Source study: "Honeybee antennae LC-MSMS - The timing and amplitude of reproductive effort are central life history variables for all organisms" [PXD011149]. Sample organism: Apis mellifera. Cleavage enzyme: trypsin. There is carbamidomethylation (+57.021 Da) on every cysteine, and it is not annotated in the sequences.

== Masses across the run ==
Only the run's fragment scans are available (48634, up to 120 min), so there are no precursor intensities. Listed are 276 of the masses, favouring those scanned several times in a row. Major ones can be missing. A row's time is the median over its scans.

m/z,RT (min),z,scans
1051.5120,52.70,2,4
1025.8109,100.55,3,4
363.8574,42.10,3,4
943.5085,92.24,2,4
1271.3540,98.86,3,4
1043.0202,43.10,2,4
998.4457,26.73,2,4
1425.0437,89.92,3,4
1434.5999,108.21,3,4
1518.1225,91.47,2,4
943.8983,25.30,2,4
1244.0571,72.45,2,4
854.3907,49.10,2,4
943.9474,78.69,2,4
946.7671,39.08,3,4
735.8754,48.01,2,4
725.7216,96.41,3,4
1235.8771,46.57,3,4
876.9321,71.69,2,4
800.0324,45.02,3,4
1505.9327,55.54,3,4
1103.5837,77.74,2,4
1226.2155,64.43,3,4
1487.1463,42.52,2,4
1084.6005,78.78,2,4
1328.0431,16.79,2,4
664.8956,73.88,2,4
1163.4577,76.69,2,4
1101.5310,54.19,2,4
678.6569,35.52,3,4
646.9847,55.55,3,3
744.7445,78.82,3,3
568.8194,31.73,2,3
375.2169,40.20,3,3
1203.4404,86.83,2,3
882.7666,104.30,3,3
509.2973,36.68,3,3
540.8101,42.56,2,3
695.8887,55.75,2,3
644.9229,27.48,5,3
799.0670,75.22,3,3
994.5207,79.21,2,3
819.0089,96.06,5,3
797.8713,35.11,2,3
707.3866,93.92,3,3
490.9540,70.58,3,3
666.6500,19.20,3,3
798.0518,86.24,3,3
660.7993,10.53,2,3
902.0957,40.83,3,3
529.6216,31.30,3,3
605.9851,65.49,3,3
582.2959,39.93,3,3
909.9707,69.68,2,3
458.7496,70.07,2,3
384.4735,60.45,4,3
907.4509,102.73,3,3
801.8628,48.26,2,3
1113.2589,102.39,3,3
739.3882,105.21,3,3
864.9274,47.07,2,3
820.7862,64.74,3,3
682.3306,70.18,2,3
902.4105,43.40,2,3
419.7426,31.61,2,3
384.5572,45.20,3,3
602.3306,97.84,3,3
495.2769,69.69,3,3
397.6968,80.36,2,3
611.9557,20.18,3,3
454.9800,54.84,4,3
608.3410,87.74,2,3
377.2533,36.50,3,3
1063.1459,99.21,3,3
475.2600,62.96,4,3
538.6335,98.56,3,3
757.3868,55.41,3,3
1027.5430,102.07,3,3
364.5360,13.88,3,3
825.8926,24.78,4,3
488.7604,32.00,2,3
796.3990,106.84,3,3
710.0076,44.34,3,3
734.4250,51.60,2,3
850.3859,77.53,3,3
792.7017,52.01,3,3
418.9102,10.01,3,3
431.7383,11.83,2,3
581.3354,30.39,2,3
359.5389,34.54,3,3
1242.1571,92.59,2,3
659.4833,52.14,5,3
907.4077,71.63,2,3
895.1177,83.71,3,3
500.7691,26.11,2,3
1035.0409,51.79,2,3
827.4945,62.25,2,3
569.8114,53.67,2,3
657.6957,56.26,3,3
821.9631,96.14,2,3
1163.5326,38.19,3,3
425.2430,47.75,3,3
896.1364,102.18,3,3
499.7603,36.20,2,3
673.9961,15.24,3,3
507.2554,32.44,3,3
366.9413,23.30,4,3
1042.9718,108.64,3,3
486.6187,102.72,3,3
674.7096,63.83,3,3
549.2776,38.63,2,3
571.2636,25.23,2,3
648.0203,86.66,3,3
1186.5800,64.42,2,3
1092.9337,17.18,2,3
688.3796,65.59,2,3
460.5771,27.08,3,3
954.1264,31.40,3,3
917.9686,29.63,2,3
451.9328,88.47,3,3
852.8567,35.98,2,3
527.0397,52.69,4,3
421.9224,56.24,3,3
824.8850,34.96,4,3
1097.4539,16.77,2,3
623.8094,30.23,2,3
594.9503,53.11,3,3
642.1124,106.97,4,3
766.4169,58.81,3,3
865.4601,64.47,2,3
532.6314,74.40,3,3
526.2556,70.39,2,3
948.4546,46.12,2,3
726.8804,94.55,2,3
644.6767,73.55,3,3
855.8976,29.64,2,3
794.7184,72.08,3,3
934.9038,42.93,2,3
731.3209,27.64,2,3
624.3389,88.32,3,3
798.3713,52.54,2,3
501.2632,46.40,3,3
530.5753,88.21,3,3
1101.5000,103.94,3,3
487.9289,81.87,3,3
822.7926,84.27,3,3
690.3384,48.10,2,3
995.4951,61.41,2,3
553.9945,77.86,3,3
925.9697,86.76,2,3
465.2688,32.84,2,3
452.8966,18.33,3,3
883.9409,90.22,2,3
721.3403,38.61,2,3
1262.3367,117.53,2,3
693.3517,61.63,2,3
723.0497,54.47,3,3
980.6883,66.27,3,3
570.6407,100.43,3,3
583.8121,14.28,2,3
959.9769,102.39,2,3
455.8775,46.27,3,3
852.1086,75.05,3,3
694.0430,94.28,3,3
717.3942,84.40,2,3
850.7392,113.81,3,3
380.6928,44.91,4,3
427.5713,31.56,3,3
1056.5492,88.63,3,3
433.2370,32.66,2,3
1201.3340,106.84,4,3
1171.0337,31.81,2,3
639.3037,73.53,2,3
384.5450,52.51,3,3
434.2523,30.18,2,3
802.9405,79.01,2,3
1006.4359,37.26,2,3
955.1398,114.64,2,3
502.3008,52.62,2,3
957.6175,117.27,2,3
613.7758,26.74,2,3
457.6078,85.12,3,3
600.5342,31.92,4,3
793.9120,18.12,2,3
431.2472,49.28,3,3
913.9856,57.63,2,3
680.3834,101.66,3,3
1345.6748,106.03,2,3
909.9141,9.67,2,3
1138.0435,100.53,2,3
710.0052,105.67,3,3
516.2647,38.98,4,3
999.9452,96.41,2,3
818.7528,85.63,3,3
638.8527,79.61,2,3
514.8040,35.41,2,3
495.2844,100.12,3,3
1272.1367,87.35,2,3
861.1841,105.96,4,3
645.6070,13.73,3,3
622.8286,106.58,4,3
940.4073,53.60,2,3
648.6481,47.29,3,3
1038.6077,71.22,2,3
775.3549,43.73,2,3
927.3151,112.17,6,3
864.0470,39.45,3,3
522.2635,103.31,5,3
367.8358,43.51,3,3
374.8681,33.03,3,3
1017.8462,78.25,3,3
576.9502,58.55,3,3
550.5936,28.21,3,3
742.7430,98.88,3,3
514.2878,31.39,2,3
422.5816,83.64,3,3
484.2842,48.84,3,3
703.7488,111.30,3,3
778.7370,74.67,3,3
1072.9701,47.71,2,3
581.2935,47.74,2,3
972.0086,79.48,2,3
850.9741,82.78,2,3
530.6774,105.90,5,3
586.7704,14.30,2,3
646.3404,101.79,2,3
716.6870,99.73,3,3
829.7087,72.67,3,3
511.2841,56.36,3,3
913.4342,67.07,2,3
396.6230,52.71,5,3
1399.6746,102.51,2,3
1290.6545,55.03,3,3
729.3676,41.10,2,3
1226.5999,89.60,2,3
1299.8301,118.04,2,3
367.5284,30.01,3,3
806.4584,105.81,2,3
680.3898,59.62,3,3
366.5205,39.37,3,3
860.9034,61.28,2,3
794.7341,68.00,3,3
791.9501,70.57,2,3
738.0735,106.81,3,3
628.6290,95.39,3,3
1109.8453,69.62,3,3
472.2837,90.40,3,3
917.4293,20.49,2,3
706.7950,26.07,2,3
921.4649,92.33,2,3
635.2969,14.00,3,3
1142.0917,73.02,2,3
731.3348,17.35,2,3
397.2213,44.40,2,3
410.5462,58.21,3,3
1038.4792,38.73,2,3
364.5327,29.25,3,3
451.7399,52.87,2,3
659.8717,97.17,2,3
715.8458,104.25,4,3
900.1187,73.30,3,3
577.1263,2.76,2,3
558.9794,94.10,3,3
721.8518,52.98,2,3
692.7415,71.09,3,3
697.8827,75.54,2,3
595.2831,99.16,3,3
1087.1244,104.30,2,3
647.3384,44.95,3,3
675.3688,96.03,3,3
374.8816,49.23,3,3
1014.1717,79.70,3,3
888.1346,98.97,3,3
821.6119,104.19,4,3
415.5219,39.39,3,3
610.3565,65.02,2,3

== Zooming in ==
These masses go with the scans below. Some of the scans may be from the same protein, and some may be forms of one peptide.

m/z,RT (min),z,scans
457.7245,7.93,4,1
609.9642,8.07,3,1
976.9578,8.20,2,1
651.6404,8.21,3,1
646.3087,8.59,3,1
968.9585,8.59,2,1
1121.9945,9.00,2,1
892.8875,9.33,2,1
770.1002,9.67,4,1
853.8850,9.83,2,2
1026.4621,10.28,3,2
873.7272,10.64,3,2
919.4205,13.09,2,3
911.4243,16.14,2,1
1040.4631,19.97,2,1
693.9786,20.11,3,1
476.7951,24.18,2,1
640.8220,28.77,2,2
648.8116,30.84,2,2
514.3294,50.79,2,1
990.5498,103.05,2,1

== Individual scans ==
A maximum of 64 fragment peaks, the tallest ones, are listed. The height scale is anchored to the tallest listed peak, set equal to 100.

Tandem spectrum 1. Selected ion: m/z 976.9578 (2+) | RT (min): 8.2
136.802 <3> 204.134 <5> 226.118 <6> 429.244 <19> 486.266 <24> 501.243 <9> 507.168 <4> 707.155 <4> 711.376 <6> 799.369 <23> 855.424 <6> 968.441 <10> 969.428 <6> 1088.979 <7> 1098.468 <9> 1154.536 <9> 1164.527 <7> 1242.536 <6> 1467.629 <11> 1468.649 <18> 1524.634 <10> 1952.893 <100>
Top hit: GETGRP[Oxidation]GQP[Oxidation]GESGPQGPQGK - speculative, 35%
Labelled peaks: 204.13 y(2), 429.24 y(4), 486.27 y(5), 711.38 y(7), 855.42 y(9), 1154.54 y(12), 501.24 b(5), 799.37 b(8), 969.43 b(10), 1098.47 b(11), 1242.54 b(13), 1467.63 b(15), 968.44 prec-17^2, 1952.89 prec, 226.12 int. PQ

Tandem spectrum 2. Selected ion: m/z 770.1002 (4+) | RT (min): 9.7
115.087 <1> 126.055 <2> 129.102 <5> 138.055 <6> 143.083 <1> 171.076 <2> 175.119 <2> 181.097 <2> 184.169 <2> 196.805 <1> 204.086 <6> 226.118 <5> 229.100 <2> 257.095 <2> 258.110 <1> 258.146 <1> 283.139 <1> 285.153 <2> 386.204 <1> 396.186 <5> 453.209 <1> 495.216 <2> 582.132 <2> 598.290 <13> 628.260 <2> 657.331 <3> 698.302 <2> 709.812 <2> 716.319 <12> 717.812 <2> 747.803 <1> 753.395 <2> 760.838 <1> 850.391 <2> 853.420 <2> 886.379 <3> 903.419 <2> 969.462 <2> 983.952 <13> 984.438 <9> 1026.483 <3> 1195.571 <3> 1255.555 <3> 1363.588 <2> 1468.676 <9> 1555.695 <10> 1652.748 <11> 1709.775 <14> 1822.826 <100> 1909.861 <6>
Top hit: GDTGKEGAP[Oxidation]GPQGSP[Oxidation]GPSGTDGERGPP[Oxidation]GSP[Oxidation]GPR - speculative, 30%
Labelled peaks: 175.12 y(1), 853.42 y(9), 1195.57 y(12), 598.29 y(12)^2, 1468.68 y(15), 1555.70 y(16), 1652.75 y(17), 1709.78 y(18), 1822.83 y(19), 1909.86 y(20), 983.95 y(21)^2, 716.32 b(8), 886.38 b(10), 1255.56 b(14), 850.39 b(28)^3, 903.42 y(19)-17^2, 628.26 b(7)-17, 698.30 b(8)-18, 143.08 int. P[Oxidation]G-28, 171.08 int. P[Oxidation]G, 226.12 int. PQ, 258.15 int. KE, 283.14 int. GPQ, 386.20 int. KEGA, 396.19 int. P[Oxidation]GPQ, 453.21 int. P[Oxidation]GPQG

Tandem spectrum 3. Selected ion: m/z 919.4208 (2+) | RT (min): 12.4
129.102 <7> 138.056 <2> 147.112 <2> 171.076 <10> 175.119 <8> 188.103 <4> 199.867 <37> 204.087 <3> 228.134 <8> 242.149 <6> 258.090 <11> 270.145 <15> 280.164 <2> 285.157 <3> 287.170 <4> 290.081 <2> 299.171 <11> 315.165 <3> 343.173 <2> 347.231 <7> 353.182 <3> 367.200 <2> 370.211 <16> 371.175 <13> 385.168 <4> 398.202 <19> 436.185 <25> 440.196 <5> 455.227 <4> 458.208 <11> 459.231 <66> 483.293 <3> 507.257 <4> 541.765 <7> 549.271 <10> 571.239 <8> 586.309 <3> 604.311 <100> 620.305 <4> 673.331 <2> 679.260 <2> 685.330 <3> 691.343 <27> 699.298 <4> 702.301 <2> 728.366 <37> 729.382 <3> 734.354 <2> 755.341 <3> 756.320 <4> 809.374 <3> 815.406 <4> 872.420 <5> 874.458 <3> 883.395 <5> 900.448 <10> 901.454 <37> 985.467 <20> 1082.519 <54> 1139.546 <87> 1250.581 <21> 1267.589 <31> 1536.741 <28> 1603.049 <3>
Top hit: DGEP[Oxidation]GVQGPP[Oxidation]GSP[Oxidation]GVP[Oxidation]GNR - fair, 70%
Labelled peaks: 175.12 y(1), 459.23 y(4), 728.37 y(7), 815.41 y(8), 872.42 y(9), 985.47 y(10), 1082.52 y(11), 541.77 y(11)^2, 1139.55 y(12), 1267.59 y(13), 1536.74 y(16), 571.24 b(6), 699.30 b(7), 756.32 b(8), 1250.58 y(13)-17, 171.08 int. P[Oxidation]G, 228.13 int. VQ, 270.15 int. P[Oxidation]GV, 285.16 int. GVQ, 398.20 int. P[Oxidation]GVQ, 455.23 int. P[Oxidation]GVQG

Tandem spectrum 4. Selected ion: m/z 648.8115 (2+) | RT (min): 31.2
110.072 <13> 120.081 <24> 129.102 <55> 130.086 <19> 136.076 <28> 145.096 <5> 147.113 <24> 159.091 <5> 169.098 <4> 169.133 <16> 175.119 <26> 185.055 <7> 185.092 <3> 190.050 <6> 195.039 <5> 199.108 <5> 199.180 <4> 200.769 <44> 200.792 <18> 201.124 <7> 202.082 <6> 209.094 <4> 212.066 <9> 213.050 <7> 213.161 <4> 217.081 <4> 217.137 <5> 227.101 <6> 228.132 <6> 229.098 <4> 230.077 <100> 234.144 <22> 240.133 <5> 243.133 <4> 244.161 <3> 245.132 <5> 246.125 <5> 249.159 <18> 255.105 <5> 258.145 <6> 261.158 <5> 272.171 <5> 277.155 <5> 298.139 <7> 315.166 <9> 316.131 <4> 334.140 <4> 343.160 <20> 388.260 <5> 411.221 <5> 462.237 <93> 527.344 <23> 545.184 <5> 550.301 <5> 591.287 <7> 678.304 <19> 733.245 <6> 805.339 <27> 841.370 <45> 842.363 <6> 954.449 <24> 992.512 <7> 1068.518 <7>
Top hit: DNILYSEPMSK - firm, 99%
Labelled peaks: 147.11 y(1), 234.14 y(2), 462.24 y(4), 591.29 y(5), 678.30 y(6), 841.37 y(7), 954.45 y(8), 230.08 b(2), 343.16 b(3), 129.10 y(1)-18, 130.09 y(1)-17, 212.07 b(2)-18, 213.05 b(2)-17, 202.08 a(2), 315.17 a(3), 199.11 int. EP-28, 217.08 int. SE, 227.10 int. EP, 228.13 int. NI, 229.10 int. PM, 249.16 int. LY-28, 277.16 int. LY, 316.13 int. PMS, 136.08 Y immonium

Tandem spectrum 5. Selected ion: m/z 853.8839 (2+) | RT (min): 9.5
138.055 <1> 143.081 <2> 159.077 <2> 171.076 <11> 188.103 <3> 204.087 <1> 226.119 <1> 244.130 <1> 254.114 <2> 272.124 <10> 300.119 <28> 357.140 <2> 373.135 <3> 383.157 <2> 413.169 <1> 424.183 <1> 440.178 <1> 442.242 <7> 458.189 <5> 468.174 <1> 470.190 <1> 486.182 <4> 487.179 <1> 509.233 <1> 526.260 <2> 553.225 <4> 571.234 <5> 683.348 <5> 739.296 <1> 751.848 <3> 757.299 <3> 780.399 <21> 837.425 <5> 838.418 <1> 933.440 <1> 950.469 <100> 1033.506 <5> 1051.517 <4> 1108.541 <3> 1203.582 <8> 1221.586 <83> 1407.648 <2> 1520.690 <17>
Top hit: GEP[Oxidation]GEP[Oxidation]GTP[Oxidation]GPP[Oxidation]GAP[Oxidation]GPR - fair, 70%
Labelled peaks: 442.24 y(4), 683.35 y(7), 780.40 y(8), 837.43 y(9), 950.47 y(10), 1051.52 y(11), 526.26 y(11)^2, 1108.54 y(12), 1221.59 y(13), 1407.65 y(15), 1520.69 y(16), 300.12 b(3), 357.14 b(4), 486.18 b(5), 757.30 b(8), 933.44 y(10)-17, 1033.51 y(11)-18, 1203.58 y(13)-18, 751.85 y(16)-18^2, 468.17 b(5)-18, 739.30 b(8)-18, 159.08 a(2), 272.12 a(3), 458.19 a(5), 143.08 int. P[Oxidation]G-28, 171.08 int. P[Oxidation]G, 413.17 int. P[Oxidation]GEP[Oxidation], 470.19 int. P[Oxidation]GEP[Oxidation]G, 509.23 int. P[Oxidation]GPP[Oxidation]GA, 571.23 int. P[Oxidation]GEP[Oxidation]GT

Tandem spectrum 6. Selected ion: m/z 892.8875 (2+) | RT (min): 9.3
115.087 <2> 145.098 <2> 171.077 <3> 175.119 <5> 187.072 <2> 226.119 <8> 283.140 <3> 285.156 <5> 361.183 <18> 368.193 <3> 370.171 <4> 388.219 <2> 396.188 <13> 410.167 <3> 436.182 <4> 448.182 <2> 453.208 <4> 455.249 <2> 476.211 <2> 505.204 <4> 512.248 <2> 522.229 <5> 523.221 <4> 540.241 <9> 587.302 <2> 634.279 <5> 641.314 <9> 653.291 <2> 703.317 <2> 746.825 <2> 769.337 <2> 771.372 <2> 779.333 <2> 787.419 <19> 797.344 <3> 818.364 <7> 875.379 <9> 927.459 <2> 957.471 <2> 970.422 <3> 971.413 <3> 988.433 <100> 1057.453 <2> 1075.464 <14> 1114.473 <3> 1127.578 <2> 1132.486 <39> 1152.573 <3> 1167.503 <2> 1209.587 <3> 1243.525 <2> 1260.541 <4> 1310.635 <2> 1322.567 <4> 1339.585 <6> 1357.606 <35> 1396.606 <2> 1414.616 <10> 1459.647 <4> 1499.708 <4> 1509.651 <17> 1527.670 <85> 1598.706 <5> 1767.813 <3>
Top hit: EGAP[Oxidation]GPQGSP[Oxidation]GPSGTDGER - good, 90%
Labelled peaks: 175.12 y(1), 361.18 y(3), 476.21 y(4), 634.28 y(6), 818.36 y(8), 875.38 y(9), 988.43 y(10), 1075.46 y(11), 1132.49 y(12), 1260.54 y(13), 1357.61 y(14), 1414.62 y(15), 1527.67 y(16), 1598.71 y(17), 187.07 b(2), 653.29 b(7), 797.34 b(9), 970.42 y(10)-18, 971.41 y(10)-17, 1057.45 y(11)-18, 1114.47 y(12)-18, 1243.53 y(13)-17, 1339.59 y(14)-18, 1396.61 y(15)-18, 1509.65 y(16)-18, 410.17 b(5)-18, 779.33 b(9)-18, 171.08 int. P[Oxidation]G, 226.12 int. PQ, 283.14 int. GPQ, 370.17 int. PQGS, 396.19 int. P[Oxidation]GPQ, 453.21 int. P[Oxidation]GPQG, 540.24 int. P[Oxidation]GPQGS

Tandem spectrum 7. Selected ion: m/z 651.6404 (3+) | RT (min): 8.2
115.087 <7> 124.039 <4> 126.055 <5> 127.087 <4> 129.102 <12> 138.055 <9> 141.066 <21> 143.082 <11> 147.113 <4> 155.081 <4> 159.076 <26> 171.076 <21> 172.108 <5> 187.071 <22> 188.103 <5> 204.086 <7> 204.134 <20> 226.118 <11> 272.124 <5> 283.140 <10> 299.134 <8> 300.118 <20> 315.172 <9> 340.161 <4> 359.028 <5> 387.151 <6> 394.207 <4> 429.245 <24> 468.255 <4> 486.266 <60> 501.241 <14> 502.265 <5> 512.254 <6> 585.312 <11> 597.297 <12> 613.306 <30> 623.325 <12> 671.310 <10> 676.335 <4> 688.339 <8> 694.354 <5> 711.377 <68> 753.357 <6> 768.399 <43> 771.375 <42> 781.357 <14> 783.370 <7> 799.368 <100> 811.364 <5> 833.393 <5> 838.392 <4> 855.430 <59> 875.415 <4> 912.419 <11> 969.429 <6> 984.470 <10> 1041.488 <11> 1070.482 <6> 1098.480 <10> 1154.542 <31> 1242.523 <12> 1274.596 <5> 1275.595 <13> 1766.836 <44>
Top hit: GETGRP[Oxidation]GQP[Oxidation]GESGPQGPQGK - fair, 75%
Labelled peaks: 147.11 y(1), 204.13 y(2), 429.25 y(4), 486.27 y(5), 711.38 y(7), 768.40 y(8), 855.43 y(9), 984.47 y(10), 1041.49 y(11), 1154.54 y(12), 833.39 y(17)^2, 1766.84 y(18), 187.07 b(2), 501.24 b(5), 671.31 b(7), 799.37 b(8), 912.42 b(9), 969.43 b(10), 1098.48 b(11), 1242.52 b(13), 811.36 b(17)^2, 129.10 y(1)-18, 597.30 y(6)-17, 694.35 y(7)-17, 875.42 y(18)-17^2, 299.13 b(6)-17^2, 781.36 b(8)-18, 159.08 a(2), 771.38 a(8), 1070.48 a(11), 127.09 int. GP-28, 143.08 int. P[Oxidation]G-28, 155.08 int. GP, 171.08 int. P[Oxidation]G, 226.12 int. PQ, 283.14 int. GPQ, 300.12 int. P[Oxidation]GE, 340.16 int. GPQG, 387.15 int. P[Oxidation]GES

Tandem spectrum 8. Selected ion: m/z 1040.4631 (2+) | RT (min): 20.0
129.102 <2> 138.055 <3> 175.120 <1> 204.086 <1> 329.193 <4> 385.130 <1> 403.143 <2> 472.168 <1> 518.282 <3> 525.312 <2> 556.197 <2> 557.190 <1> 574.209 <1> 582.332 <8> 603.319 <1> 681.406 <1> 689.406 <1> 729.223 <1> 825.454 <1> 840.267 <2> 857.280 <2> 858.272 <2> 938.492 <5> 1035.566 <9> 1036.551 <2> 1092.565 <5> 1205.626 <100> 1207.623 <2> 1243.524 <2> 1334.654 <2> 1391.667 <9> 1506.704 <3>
Top hit: DGNTGEDGEP[Oxidation]GPP[Oxidation]GSVGPVGPR - good, 90%
Labelled peaks: 175.12 y(1), 329.19 y(3), 525.31 y(5), 582.33 y(6), 681.41 y(7), 825.45 y(9), 938.49 y(10), 1035.57 y(11), 518.28 y(11)^2, 1092.57 y(12), 1205.63 y(13), 603.32 y(13)^2, 1334.65 y(14), 1391.67 y(15), 1506.70 y(16), 574.21 b(6), 556.20 b(6)-18, 557.19 b(6)-17, 729.22 b(8)-17, 857.28 b(9)-18, 858.27 b(9)-17, 403.14 int. TGED

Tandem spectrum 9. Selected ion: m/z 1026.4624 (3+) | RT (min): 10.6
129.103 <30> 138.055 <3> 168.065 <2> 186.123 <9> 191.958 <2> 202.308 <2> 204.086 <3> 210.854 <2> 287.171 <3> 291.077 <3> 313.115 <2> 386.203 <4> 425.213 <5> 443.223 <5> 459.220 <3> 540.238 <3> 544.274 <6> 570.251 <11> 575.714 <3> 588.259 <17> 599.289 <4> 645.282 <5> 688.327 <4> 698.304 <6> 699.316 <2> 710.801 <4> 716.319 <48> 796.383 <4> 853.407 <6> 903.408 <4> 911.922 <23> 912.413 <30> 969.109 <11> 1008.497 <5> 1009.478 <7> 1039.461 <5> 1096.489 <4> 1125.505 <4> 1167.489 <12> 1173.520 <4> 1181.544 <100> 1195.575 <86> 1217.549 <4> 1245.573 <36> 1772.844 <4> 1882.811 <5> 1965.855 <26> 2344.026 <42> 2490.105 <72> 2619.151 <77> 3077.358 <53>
Top hit: GDTGKEGAP[Oxidation]GPQGSP[Oxidation]GPSGTDGERGPP[Oxidation]GSP[Oxidation]GPR - speculative, 30%
Labelled peaks: 796.38 y(8), 853.41 y(9), 1195.58 y(12), 911.92 y(19)^2, 1096.49 y(23)^2, 1181.54 y(25)^2, 2490.11 y(27), 1245.57 y(27)^2, 2619.15 y(28), 969.11 y(31)^3, 459.22 b(5), 588.26 b(6), 645.28 b(7), 716.32 b(8), 1882.81 b(21), 425.21 y(4)-17, 903.41 y(19)-17^2, 1039.46 y(22)-17^2, 2344.03 y(25)-18, 313.12 b(4)-18, 570.25 b(6)-18, 698.30 b(8)-18, 688.33 a(8), 3077.36 prec, 186.12 int. GK, 287.17 int. TGK, 386.20 int. KEGA, 540.24 int. P[Oxidation]GPQGS

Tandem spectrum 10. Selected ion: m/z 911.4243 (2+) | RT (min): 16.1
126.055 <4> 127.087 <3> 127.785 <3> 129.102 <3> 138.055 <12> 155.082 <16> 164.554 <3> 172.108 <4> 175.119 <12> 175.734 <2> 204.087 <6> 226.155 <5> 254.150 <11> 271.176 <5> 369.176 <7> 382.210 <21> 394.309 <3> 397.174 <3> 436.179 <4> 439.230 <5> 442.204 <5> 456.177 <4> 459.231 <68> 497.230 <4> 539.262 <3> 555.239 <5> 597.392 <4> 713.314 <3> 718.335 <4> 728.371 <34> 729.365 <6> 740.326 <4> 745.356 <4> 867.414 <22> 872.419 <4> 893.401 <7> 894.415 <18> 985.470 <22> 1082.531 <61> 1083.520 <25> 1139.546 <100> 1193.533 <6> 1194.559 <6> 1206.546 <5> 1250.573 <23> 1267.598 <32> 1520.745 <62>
Top hit: DGEPGVQGPP[Oxidation]GSP[Oxidation]GVP[Oxidation]GNR - fair, 75%
Labelled peaks: 175.12 y(1), 459.23 y(4), 728.37 y(7), 872.42 y(9), 985.47 y(10), 1082.53 y(11), 1139.55 y(12), 1267.60 y(13), 1520.75 y(16), 456.18 b(5), 555.24 b(6), 740.33 b(8), 442.20 y(4)-17, 1250.57 y(13)-17, 127.09 int. PG-28, 155.08 int. PG, 254.15 int. PGV, 382.21 int. PGVQ, 439.23 int. PGVQG

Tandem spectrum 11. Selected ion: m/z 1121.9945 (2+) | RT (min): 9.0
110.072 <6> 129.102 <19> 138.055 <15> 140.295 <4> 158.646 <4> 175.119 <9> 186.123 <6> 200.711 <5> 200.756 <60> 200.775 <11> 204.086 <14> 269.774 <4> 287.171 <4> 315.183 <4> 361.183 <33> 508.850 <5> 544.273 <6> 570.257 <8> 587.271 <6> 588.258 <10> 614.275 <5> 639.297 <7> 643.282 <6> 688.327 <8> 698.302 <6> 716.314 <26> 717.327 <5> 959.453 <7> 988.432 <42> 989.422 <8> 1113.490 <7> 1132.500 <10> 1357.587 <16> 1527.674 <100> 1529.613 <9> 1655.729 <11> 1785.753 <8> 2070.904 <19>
Top hit: GDTGKEGAP[Oxidation]GPQGSP[Oxidation]GPSGTDGER - speculative, 35%
Labelled peaks: 175.12 y(1), 361.18 y(3), 988.43 y(10), 1132.50 y(12), 1357.59 y(14), 1527.67 y(16), 1655.73 y(18), 2070.90 y(22), 588.26 b(6), 716.31 b(8), 570.26 b(6)-18, 698.30 b(8)-18, 688.33 a(8), 1113.49 prec-17^2, 186.12 int. GK, 287.17 int. TGK

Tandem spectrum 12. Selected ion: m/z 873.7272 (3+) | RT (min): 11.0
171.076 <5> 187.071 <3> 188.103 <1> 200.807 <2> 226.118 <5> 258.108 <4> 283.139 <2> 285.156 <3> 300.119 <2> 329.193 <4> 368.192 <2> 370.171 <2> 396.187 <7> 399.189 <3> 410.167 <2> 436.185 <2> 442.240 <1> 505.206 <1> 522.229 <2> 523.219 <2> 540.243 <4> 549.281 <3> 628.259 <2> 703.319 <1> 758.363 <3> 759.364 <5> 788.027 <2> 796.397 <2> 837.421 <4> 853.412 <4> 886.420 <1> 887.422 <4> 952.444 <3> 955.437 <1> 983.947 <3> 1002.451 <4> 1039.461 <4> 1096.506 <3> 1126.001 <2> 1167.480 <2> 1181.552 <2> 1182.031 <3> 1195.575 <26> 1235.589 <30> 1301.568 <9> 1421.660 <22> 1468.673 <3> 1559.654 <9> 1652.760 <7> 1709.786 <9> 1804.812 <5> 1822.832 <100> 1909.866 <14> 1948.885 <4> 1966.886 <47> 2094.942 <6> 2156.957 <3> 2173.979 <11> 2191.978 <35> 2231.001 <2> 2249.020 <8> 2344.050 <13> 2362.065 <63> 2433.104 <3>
Against scan 6, this peptide measures about 834.40 Da heavier. The peaks in common include that scan's b(2). Moved by the same mass: that scan's y(3) to 1195.58 (y(12) here), y(6) to 1468.67 (y(15) here), y(8) to 1652.76 (y(17) here), y(9) to 1709.79 (y(18) here), y(10) to 1822.83 (y(19) here).
Top hit: EGAP[Oxidation]GPQGSP[Oxidation]GPSGTDGERGPP[Oxidation]GSP[Oxidation]GPR - fair, 70%
Labelled peaks: 329.19 y(3), 442.24 y(4), 796.40 y(8), 853.41 y(9), 1195.58 y(12), 1468.67 y(15), 1652.76 y(17), 1709.79 y(18), 1822.83 y(19), 1909.87 y(20), 955.44 y(20)^2, 1966.89 y(21), 983.95 y(21)^2, 2094.94 y(22), 2191.98 y(23), 1096.51 y(23)^2, 2249.02 y(24), 2362.07 y(25), 788.03 y(25)^3, 2433.10 y(26), 187.07 b(2), 258.11 b(3), 1804.81 y(19)-18, 1948.89 y(21)-18, 1039.46 y(22)-17^2, 2173.98 y(23)-18, 2231.00 y(24)-18, 2344.05 y(25)-18, 410.17 b(5)-18, 171.08 int. P[Oxidation]G, 226.12 int. PQ, 283.14 int. GPQ, 370.17 int. PQGS, 396.19 int. P[Oxidation]GPQ, 540.24 int. P[Oxidation]GPQGS

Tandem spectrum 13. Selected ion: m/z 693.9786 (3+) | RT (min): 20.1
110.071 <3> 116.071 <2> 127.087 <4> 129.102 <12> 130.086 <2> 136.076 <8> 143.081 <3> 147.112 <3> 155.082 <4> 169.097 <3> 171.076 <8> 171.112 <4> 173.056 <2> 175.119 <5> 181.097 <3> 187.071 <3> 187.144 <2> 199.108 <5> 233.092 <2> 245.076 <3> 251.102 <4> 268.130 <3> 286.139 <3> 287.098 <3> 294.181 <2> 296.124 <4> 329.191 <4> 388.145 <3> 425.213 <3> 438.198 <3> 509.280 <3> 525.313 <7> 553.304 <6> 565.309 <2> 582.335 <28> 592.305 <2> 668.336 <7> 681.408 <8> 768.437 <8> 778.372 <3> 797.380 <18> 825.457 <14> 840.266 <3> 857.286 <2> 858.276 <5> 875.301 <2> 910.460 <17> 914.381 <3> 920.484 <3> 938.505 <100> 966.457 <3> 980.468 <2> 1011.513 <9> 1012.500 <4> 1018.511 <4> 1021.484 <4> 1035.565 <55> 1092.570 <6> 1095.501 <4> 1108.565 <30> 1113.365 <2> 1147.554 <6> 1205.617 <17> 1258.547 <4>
Same neutral mass as scan 8, in a different charge state and at about the same time. Recurring here: that scan's y(5), y(6), y(7), y(9), y(10), y(11), y(12) and y(13).
Top hit: DGNTGEDGEP[Oxidation]GPP[Oxidation]GSVGPVGPR - fair, 75%
Labelled peaks: 175.12 y(1), 329.19 y(3), 525.31 y(5), 582.34 y(6), 681.41 y(7), 768.44 y(8), 825.46 y(9), 938.51 y(10), 1035.57 y(11), 1092.57 y(12), 1205.62 y(13), 173.06 b(2), 287.10 b(3), 388.15 b(4), 875.30 b(9), 565.31 y(6)-17, 920.48 y(10)-18, 509.28 y(11)-18^2, 857.29 b(9)-18, 858.28 b(9)-17, 127.09 int. GP-28, 143.08 int. P[Oxidation]G-28, 155.08 int. GP, 171.08 int. P[Oxidation]G, 187.07 int. GE, 245.08 int. ED, 268.13 int. P[Oxidation]GP, 438.20 int. P[Oxidation]GPP[Oxidation]G

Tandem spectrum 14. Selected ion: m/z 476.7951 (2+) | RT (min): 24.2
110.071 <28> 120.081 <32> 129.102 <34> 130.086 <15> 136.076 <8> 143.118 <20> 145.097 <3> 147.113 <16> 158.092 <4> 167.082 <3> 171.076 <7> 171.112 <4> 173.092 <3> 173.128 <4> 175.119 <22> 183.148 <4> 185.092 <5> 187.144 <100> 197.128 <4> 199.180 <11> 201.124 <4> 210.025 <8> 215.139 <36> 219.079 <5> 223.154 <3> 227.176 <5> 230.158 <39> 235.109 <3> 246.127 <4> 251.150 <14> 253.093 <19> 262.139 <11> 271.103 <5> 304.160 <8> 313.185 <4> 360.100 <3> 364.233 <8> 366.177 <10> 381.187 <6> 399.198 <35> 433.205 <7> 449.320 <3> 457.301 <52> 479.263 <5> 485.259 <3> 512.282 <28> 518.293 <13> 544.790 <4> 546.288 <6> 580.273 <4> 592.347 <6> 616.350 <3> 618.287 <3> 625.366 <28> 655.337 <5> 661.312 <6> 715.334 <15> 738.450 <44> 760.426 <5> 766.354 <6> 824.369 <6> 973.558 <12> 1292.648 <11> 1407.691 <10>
Top hit: TLIILHDK - firm, 99%
Labelled peaks: 147.11 y(1), 262.14 y(2), 399.20 y(3), 512.28 y(4), 625.37 y(5), 313.19 y(5)^2, 738.45 y(6), 215.14 b(2), 129.10 y(1)-18, 130.09 y(1)-17, 381.19 y(3)-18, 197.13 b(2)-18, 187.14 a(2), 199.18 int. LI-28, 223.15 int. LH-28, 227.18 int. LI, 251.15 int. LH, 253.09 int. HD, 364.23 int. ILH, 366.18 int. LHD, 479.26 int. ILHD, 110.07 H immonium

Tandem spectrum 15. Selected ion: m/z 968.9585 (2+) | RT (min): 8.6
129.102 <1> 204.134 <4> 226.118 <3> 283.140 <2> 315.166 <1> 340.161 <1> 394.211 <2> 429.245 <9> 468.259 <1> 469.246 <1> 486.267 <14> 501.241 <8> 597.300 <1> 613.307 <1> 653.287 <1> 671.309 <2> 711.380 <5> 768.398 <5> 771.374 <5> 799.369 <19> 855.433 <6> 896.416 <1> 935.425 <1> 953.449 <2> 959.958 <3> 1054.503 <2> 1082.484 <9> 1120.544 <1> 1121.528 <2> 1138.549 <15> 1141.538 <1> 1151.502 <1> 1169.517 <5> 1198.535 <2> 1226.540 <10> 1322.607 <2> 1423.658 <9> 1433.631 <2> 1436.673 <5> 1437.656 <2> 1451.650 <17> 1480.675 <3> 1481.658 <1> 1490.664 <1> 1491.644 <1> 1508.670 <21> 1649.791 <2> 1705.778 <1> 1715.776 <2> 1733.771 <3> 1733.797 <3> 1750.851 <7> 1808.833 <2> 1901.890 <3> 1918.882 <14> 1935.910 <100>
Top hit: GETGRP[Oxidation]GQPGESGPQGPQGK - fair, 75%
Labelled peaks: 204.13 y(2), 429.25 y(4), 486.27 y(5), 711.38 y(7), 768.40 y(8), 855.43 y(9), 1138.55 y(12), 1436.67 y(15), 1649.79 y(17), 1750.85 y(18), 501.24 b(5), 671.31 b(7), 799.37 b(8), 896.42 b(9), 953.45 b(10), 1082.48 b(11), 1169.52 b(12), 1226.54 b(13), 1451.65 b(15), 1508.67 b(16), 1733.77 b(18), 129.10 y(1)-18, 315.17 y(3)-17, 597.30 y(6)-17, 1120.54 y(12)-18, 1121.53 y(12)-17, 935.43 b(10)-18, 1151.50 b(12)-18, 1433.63 b(15)-18, 1490.66 b(16)-18, 1491.64 b(16)-17, 1715.78 b(18)-18, 771.37 a(8), 1423.66 a(15), 1480.68 a(16), 1705.78 a(18), 959.96 prec-18^2, 226.12 int. QP, 283.14 int. GQP, 340.16 int. GQPG

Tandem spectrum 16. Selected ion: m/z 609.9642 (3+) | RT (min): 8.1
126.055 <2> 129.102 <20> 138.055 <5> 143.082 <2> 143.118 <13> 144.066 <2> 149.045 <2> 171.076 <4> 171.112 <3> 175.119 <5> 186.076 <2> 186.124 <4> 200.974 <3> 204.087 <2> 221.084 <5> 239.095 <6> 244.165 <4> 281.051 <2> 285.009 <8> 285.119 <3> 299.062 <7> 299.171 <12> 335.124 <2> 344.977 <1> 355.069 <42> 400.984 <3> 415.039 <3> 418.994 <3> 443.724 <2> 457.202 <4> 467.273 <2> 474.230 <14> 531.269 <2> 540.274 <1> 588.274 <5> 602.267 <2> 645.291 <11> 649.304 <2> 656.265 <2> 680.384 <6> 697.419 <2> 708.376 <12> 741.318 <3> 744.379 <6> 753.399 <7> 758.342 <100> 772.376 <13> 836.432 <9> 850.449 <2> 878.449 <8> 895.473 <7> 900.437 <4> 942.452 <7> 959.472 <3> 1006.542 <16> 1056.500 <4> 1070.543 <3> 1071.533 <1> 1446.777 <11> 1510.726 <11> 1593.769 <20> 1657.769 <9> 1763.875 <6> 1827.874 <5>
Top hit: GLM[Oxidation]GRP[Oxidation]GAP[Oxidation]GKP[Oxidation]GNP[Oxidation]GER - fair, 70%
Labelled peaks: 175.12 y(1), 474.23 y(4), 588.27 y(5), 645.29 y(6), 758.34 y(7), 443.72 y(8)^2, 1056.50 y(10), 649.30 y(13)^2, 1510.73 y(15), 1657.77 y(16), 171.11 b(2), 531.27 b(5), 772.38 b(8), 942.45 b(10), 1070.54 b(11), 457.20 y(4)-17, 741.32 y(7)-17, 1593.77 y(16)-64, 467.27 b(5)-64, 708.38 b(8)-64, 878.45 b(10)-64, 1006.54 b(11)-64, 143.12 a(2), 744.38 a(8), 1827.87 prec, 143.08 int. P[Oxidation]G-28, 171.08 int. P[Oxidation]G, 186.12 int. GK, 285.12 int. P[Oxidation]GN, 299.17 int. P[Oxidation]GK, 540.27 int. P[Oxidation]GAP[Oxidation]GK

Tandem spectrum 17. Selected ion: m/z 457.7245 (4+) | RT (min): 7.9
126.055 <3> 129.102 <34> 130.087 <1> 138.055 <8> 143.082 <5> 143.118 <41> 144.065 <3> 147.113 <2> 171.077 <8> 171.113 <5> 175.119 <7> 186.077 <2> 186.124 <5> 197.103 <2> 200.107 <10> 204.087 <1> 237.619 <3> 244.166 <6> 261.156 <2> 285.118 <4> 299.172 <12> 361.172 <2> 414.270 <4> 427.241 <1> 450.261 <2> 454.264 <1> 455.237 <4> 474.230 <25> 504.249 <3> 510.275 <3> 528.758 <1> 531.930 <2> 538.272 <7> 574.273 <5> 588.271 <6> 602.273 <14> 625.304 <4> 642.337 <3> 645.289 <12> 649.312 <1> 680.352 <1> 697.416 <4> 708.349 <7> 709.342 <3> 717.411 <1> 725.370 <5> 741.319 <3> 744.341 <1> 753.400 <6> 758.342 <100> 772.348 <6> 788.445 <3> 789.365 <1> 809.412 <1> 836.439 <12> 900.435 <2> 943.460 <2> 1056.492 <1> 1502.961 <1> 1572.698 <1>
Top hit: GLM[Oxidation]GRP[Oxidation]GAP[Oxidation]GKP[Oxidation]GNP[Oxidation]GER - fair, 70%
Labelled peaks: 175.12 y(1), 474.23 y(4), 237.62 y(4)^2, 588.27 y(5), 645.29 y(6), 758.34 y(7), 943.46 y(9), 528.76 y(10)^2, 649.31 y(13)^2, 504.25 y(15)^3, 171.11 b(2), 741.32 y(7)-17, 143.12 a(2), 143.08 int. P[Oxidation]G-28, 171.08 int. P[Oxidation]G, 186.12 int. GK, 285.12 int. P[Oxidation]GN, 299.17 int. P[Oxidation]GK

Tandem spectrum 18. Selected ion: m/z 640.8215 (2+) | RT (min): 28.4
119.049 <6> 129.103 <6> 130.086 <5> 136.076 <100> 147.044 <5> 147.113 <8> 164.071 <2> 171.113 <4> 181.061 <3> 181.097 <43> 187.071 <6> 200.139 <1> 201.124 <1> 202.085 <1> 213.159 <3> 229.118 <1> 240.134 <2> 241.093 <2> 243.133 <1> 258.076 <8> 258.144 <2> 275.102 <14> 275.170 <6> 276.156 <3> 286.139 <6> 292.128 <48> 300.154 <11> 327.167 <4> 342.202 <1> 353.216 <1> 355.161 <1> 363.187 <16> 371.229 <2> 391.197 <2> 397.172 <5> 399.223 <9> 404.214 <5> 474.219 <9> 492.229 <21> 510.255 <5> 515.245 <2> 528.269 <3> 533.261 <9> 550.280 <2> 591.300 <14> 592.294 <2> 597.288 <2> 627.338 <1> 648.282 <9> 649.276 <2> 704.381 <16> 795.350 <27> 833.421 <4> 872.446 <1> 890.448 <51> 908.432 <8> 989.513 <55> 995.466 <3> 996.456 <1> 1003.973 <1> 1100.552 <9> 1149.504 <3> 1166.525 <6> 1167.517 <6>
Top hit: YQVGELVESEK - firm, 99%
Labelled peaks: 147.11 y(1), 276.16 y(2), 363.19 y(3), 492.23 y(4), 591.30 y(5), 704.38 y(6), 833.42 y(7), 890.45 y(8), 989.51 y(9), 292.13 b(2), 391.20 b(3), 129.10 y(1)-18, 130.09 y(1)-17, 258.14 y(2)-18, 474.22 y(4)-18, 1100.55 y(10)-17, 550.28 y(10)-18^2, 275.10 b(2)-17, 187.07 int. GE, 201.12 int. VE-28, 213.16 int. LV, 229.12 int. VE, 243.13 int. EL, 286.14 int. VGE, 300.15 int. GEL, 342.20 int. ELV, 399.22 int. VGEL, 136.08 Y immonium

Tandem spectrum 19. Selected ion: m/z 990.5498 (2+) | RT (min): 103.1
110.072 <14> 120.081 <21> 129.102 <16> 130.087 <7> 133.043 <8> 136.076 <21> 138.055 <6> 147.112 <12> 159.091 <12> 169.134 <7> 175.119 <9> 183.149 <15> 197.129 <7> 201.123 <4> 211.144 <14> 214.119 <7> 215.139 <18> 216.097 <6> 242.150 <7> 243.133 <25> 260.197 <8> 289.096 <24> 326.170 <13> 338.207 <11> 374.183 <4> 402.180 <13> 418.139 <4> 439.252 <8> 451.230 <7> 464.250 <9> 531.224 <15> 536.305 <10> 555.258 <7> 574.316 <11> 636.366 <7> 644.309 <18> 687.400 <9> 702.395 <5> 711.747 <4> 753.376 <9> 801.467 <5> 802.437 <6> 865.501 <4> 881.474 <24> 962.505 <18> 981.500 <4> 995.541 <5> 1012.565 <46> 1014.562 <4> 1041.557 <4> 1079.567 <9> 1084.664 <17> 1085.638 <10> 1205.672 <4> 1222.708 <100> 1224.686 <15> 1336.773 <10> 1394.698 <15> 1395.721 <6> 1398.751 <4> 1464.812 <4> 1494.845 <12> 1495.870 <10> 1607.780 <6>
Top hit: EILCGALPLPLDIANELK as its M+1 isotope - firm, 99%
Labelled peaks: 147.11 y(1), 260.20 y(2), 574.32 y(5), 687.40 y(6), 802.44 y(7), 1012.57 y(9), 1222.71 y(11), 243.13 b(2), 644.31 b(6), 129.10 y(1)-18, 130.09 y(1)-17, 995.54 y(9)-17, 1205.67 y(11)-17, 338.21 b(3)-18, 555.26 b(5)-18, 215.14 a(2), 242.15 int. GAL, 289.10 int. CGA, 326.17 int. PLD, 402.18 int. LCGA, 439.25 int. LPLD, 536.31 int. PLPLD, 133.04 C(cam) immonium

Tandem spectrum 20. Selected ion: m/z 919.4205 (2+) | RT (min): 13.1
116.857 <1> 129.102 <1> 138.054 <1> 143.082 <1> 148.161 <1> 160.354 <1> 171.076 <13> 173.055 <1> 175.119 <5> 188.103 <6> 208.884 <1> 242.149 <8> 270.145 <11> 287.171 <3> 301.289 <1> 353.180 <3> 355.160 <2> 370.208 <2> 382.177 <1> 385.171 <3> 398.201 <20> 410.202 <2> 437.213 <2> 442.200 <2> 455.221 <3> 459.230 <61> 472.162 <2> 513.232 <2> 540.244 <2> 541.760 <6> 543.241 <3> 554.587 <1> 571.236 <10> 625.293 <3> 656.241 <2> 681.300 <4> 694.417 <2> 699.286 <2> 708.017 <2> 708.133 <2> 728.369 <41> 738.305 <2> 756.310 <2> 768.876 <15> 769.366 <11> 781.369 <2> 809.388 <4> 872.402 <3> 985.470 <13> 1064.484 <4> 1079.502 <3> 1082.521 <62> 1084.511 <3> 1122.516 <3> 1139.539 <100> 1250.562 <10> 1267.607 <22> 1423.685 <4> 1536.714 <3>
Top hit: DGEP[Oxidation]GVQGPP[Oxidation]GSP[Oxidation]GVP[Oxidation]GNR - fair, 75%
Labelled peaks: 175.12 y(1), 459.23 y(4), 728.37 y(7), 985.47 y(10), 1082.52 y(11), 541.76 y(11)^2, 1139.54 y(12), 1267.61 y(13), 1423.69 y(15), 1536.71 y(16), 768.88 y(16)^2, 173.06 b(2), 472.16 b(5), 571.24 b(6), 699.29 b(7), 756.31 b(8), 442.20 y(4)-17, 1122.52 y(12)-17, 1250.56 y(13)-17, 625.29 y(13)-18^2, 738.31 b(8)-18, 543.24 a(6), 143.08 int. P[Oxidation]G-28, 171.08 int. P[Oxidation]G, 270.15 int. P[Oxidation]GV, 355.16 int. PP[Oxidation]GS, 398.20 int. P[Oxidation]GVQ, 455.22 int. P[Oxidation]GVQG

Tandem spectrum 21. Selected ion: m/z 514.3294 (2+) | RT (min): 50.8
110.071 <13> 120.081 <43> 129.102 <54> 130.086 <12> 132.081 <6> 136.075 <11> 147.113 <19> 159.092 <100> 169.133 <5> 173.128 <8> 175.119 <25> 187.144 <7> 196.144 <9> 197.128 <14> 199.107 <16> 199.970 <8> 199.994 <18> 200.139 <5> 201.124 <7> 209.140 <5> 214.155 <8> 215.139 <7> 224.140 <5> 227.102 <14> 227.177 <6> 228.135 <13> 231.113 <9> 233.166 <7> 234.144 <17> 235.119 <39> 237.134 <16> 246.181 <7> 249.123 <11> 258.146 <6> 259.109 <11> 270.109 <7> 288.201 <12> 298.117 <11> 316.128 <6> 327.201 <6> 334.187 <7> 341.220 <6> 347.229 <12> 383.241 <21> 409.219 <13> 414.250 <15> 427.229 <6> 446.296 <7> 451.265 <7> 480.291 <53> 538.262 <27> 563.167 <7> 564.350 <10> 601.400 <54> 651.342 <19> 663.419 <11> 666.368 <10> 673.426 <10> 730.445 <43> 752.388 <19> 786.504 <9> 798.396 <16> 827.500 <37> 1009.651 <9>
Top hit: QLLNIVLSK - good, 90%
Labelled peaks: 147.11 y(1), 234.14 y(2), 347.23 y(3), 446.30 y(4), 673.43 y(6), 786.50 y(7), 129.10 y(1)-18, 130.09 y(1)-17, 215.14 y(4)-17^2, 224.14 b(2)-18, 451.27 b(4)-18, 564.35 b(5)-18, 663.42 b(6)-18, 214.16 a(2)
Further peaks fit a co-eluting peptide: EFTLEFSR (2+), giving 175.12 y(1), 409.22 y(3), 538.26 y(4), 651.34 y(5), 752.39 y(6)

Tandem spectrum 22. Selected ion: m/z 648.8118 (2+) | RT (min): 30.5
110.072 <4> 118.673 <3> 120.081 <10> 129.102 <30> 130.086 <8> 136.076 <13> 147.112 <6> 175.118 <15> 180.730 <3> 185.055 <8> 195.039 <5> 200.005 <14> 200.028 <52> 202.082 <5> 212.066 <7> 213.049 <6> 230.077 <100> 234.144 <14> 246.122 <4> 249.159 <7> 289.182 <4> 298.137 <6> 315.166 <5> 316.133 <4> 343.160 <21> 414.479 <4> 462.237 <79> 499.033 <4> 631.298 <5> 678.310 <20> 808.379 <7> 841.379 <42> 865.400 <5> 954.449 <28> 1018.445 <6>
The same precursor as scan 4. Recurring here: scan 4's b(2), b(3), y(1), y(2), y(4), y(6) and y(7).
Top hit: DNILYSEPMSK - firm, 99%
Labelled peaks: 147.11 y(1), 234.14 y(2), 462.24 y(4), 678.31 y(6), 841.38 y(7), 230.08 b(2), 343.16 b(3), 129.10 y(1)-18, 130.09 y(1)-17, 212.07 b(2)-18, 213.05 b(2)-17, 202.08 a(2), 315.17 a(3), 316.13 int. PMS, 136.08 Y immonium

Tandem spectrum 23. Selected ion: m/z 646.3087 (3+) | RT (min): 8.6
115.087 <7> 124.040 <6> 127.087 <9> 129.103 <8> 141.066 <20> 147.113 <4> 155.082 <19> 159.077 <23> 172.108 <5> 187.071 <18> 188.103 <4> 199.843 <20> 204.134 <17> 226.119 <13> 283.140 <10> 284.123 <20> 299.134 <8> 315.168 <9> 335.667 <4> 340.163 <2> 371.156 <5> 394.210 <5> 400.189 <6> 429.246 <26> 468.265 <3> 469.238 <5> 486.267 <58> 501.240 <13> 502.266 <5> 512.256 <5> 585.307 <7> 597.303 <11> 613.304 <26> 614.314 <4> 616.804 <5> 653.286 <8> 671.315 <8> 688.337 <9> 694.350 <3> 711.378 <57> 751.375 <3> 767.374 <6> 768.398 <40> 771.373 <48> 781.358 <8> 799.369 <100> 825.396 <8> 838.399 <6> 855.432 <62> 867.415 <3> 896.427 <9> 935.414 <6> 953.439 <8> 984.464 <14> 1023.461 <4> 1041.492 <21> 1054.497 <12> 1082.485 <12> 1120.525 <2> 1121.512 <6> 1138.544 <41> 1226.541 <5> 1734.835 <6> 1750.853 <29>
Top hit: GETGRP[Oxidation]GQPGESGPQGPQGK - fair, 75%
Labelled peaks: 147.11 y(1), 204.13 y(2), 429.25 y(4), 486.27 y(5), 711.38 y(7), 768.40 y(8), 855.43 y(9), 984.46 y(10), 1041.49 y(11), 1138.54 y(12), 825.40 y(17)^2, 1750.85 y(18), 187.07 b(2), 501.24 b(5), 671.32 b(7), 799.37 b(8), 400.19 b(8)^2, 896.43 b(9), 953.44 b(10), 1082.49 b(11), 1226.54 b(13), 129.10 y(1)-18, 315.17 y(3)-17, 469.24 y(5)-17, 597.30 y(6)-17, 694.35 y(7)-17, 751.38 y(8)-17, 838.40 y(9)-17, 1120.53 y(12)-18, 1121.51 y(12)-17, 867.42 y(18)-17^2, 299.13 b(6)-17^2, 781.36 b(8)-18, 653.29 b(14)-18^2, 159.08 a(2), 771.37 a(8), 1054.50 a(11), 127.09 int. PG-28, 155.08 int. PG, 226.12 int. QP, 283.14 int. GQP, 284.12 int. PGE, 340.16 int. GQPG, 371.16 int. PGES

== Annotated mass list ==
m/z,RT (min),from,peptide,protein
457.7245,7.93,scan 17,GLM[Oxidation]GRP[Oxidation]GAP[Oxidation]GKP[Oxidation]GNP[Oxidation]GER (uncertain),"Collagen alpha-1(I) chain (A0A7M7TF43), if the peptide is right"
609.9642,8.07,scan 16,GLM[Oxidation]GRP[Oxidation]GAP[Oxidation]GKP[Oxidation]GNP[Oxidation]GER (uncertain),"Collagen alpha-1(I) chain (A0A7M7TF43), if the peptide is right"
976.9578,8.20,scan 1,GETGRP[Oxidation]GQP[Oxidation]GESGPQGPQGK (only a guess),"Collagen alpha-1(I) chain (A0A7M7TF43), if the peptide is right"
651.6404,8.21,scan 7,GETGRP[Oxidation]GQP[Oxidation]GESGPQGPQGK (uncertain),"Collagen alpha-1(I) chain (A0A7M7TF43), if the peptide is right"
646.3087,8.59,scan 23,GETGRP[Oxidation]GQPGESGPQGPQGK (uncertain),"Collagen alpha-1(I) chain (A0A7M7TF43), if the peptide is right"
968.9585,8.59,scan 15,GETGRP[Oxidation]GQPGESGPQGPQGK (uncertain),"Collagen alpha-1(I) chain (A0A7M7TF43), if the peptide is right"
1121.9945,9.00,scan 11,GDTGKEGAP[Oxidation]GPQGSP[Oxidation]GPSGTDGER (only a guess),"Collagen alpha-1(I) chain (A0A7M7TF43), if the peptide is right"
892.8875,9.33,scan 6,EGAP[Oxidation]GPQGSP[Oxidation]GPSGTDGER,Collagen alpha-1(I) chain (A0A7M7TF43)
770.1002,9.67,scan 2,GDTGKEGAP[Oxidation]GPQGSP[Oxidation]GPSGTDGERGPP[Oxidation]GSP[Oxidation]GPR (only a guess),"Collagen alpha-1(I) chain (A0A7M7TF43), if the peptide is right"
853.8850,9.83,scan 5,GEP[Oxidation]GEP[Oxidation]GTP[Oxidation]GPP[Oxidation]GAP[Oxidation]GPR (uncertain),"Collagen alpha-1(I) chain (A0A7M7TF43), if the peptide is right"
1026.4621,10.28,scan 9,GDTGKEGAP[Oxidation]GPQGSP[Oxidation]GPSGTDGERGPP[Oxidation]GSP[Oxidation]GPR (only a guess),"Collagen alpha-1(I) chain (A0A7M7TF43), if the peptide is right"
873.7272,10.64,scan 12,EGAP[Oxidation]GPQGSP[Oxidation]GPSGTDGERGPP[Oxidation]GSP[Oxidation]GPR (uncertain),"Collagen alpha-1(I) chain (A0A7M7TF43), if the peptide is right"
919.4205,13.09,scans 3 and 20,DGEP[Oxidation]GVQGPP[Oxidation]GSP[Oxidation]GVP[Oxidation]GNR (uncertain),"Collagen alpha-1(I) chain (A0A7M7TF43), if the peptide is right"
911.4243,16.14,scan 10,DGEPGVQGPP[Oxidation]GSP[Oxidation]GVP[Oxidation]GNR (uncertain),"Collagen alpha-1(I) chain (A0A7M7TF43), if the peptide is right"
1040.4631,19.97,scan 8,DGNTGEDGEP[Oxidation]GPP[Oxidation]GSVGPVGPR,Collagen alpha-1(I) chain (A0A7M7TF43)
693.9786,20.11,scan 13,DGNTGEDGEP[Oxidation]GPP[Oxidation]GSVGPVGPR (uncertain),"Collagen alpha-1(I) chain (A0A7M7TF43), if the peptide is right"
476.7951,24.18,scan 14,TLIILHDK,Cytochrome b5 (A0A7M7FZ75)
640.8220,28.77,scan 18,YQVGELVESEK,Cytochrome b5 (A0A7M7FZ75)
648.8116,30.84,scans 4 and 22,DNILYSEPMSK,Luciferin 4-monooxygenase (A0A7M7MMP7)
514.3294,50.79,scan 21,QLLNIVLSK,Luciferin 4-monooxygenase (A0A7M7MMP7)
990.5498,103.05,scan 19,EILCGALPLPLDIANELK as its M+1 isotope,Luciferin 4-monooxygenase (A0A7M7MMP7)

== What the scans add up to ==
- Scans 4, 19, 21 and 22: 3 peptides of Luciferin 4-monooxygenase (LOC726625, A0A7M7MMP7). These scans cover residues 5-15, 306-323 and 528-536 of its 537 residues.
- Scans 6 and 8: 2 peptides of Collagen alpha-1(I) chain (LOC410038, A0A7M7TF43). These scans cover residues 272-293 and 653-671 of its 1501 residues. Scans 1, 2, 3, 5, 7, 9, 10, 11, 12, 13, 15, 16, 17, 20 and 23 may belong here too.
- Scans 14 and 18: 2 peptides of Cytochrome b5 (726860, A0A7M7FZ75). These scans cover residues 19-26 and 72-82 of its 130 residues.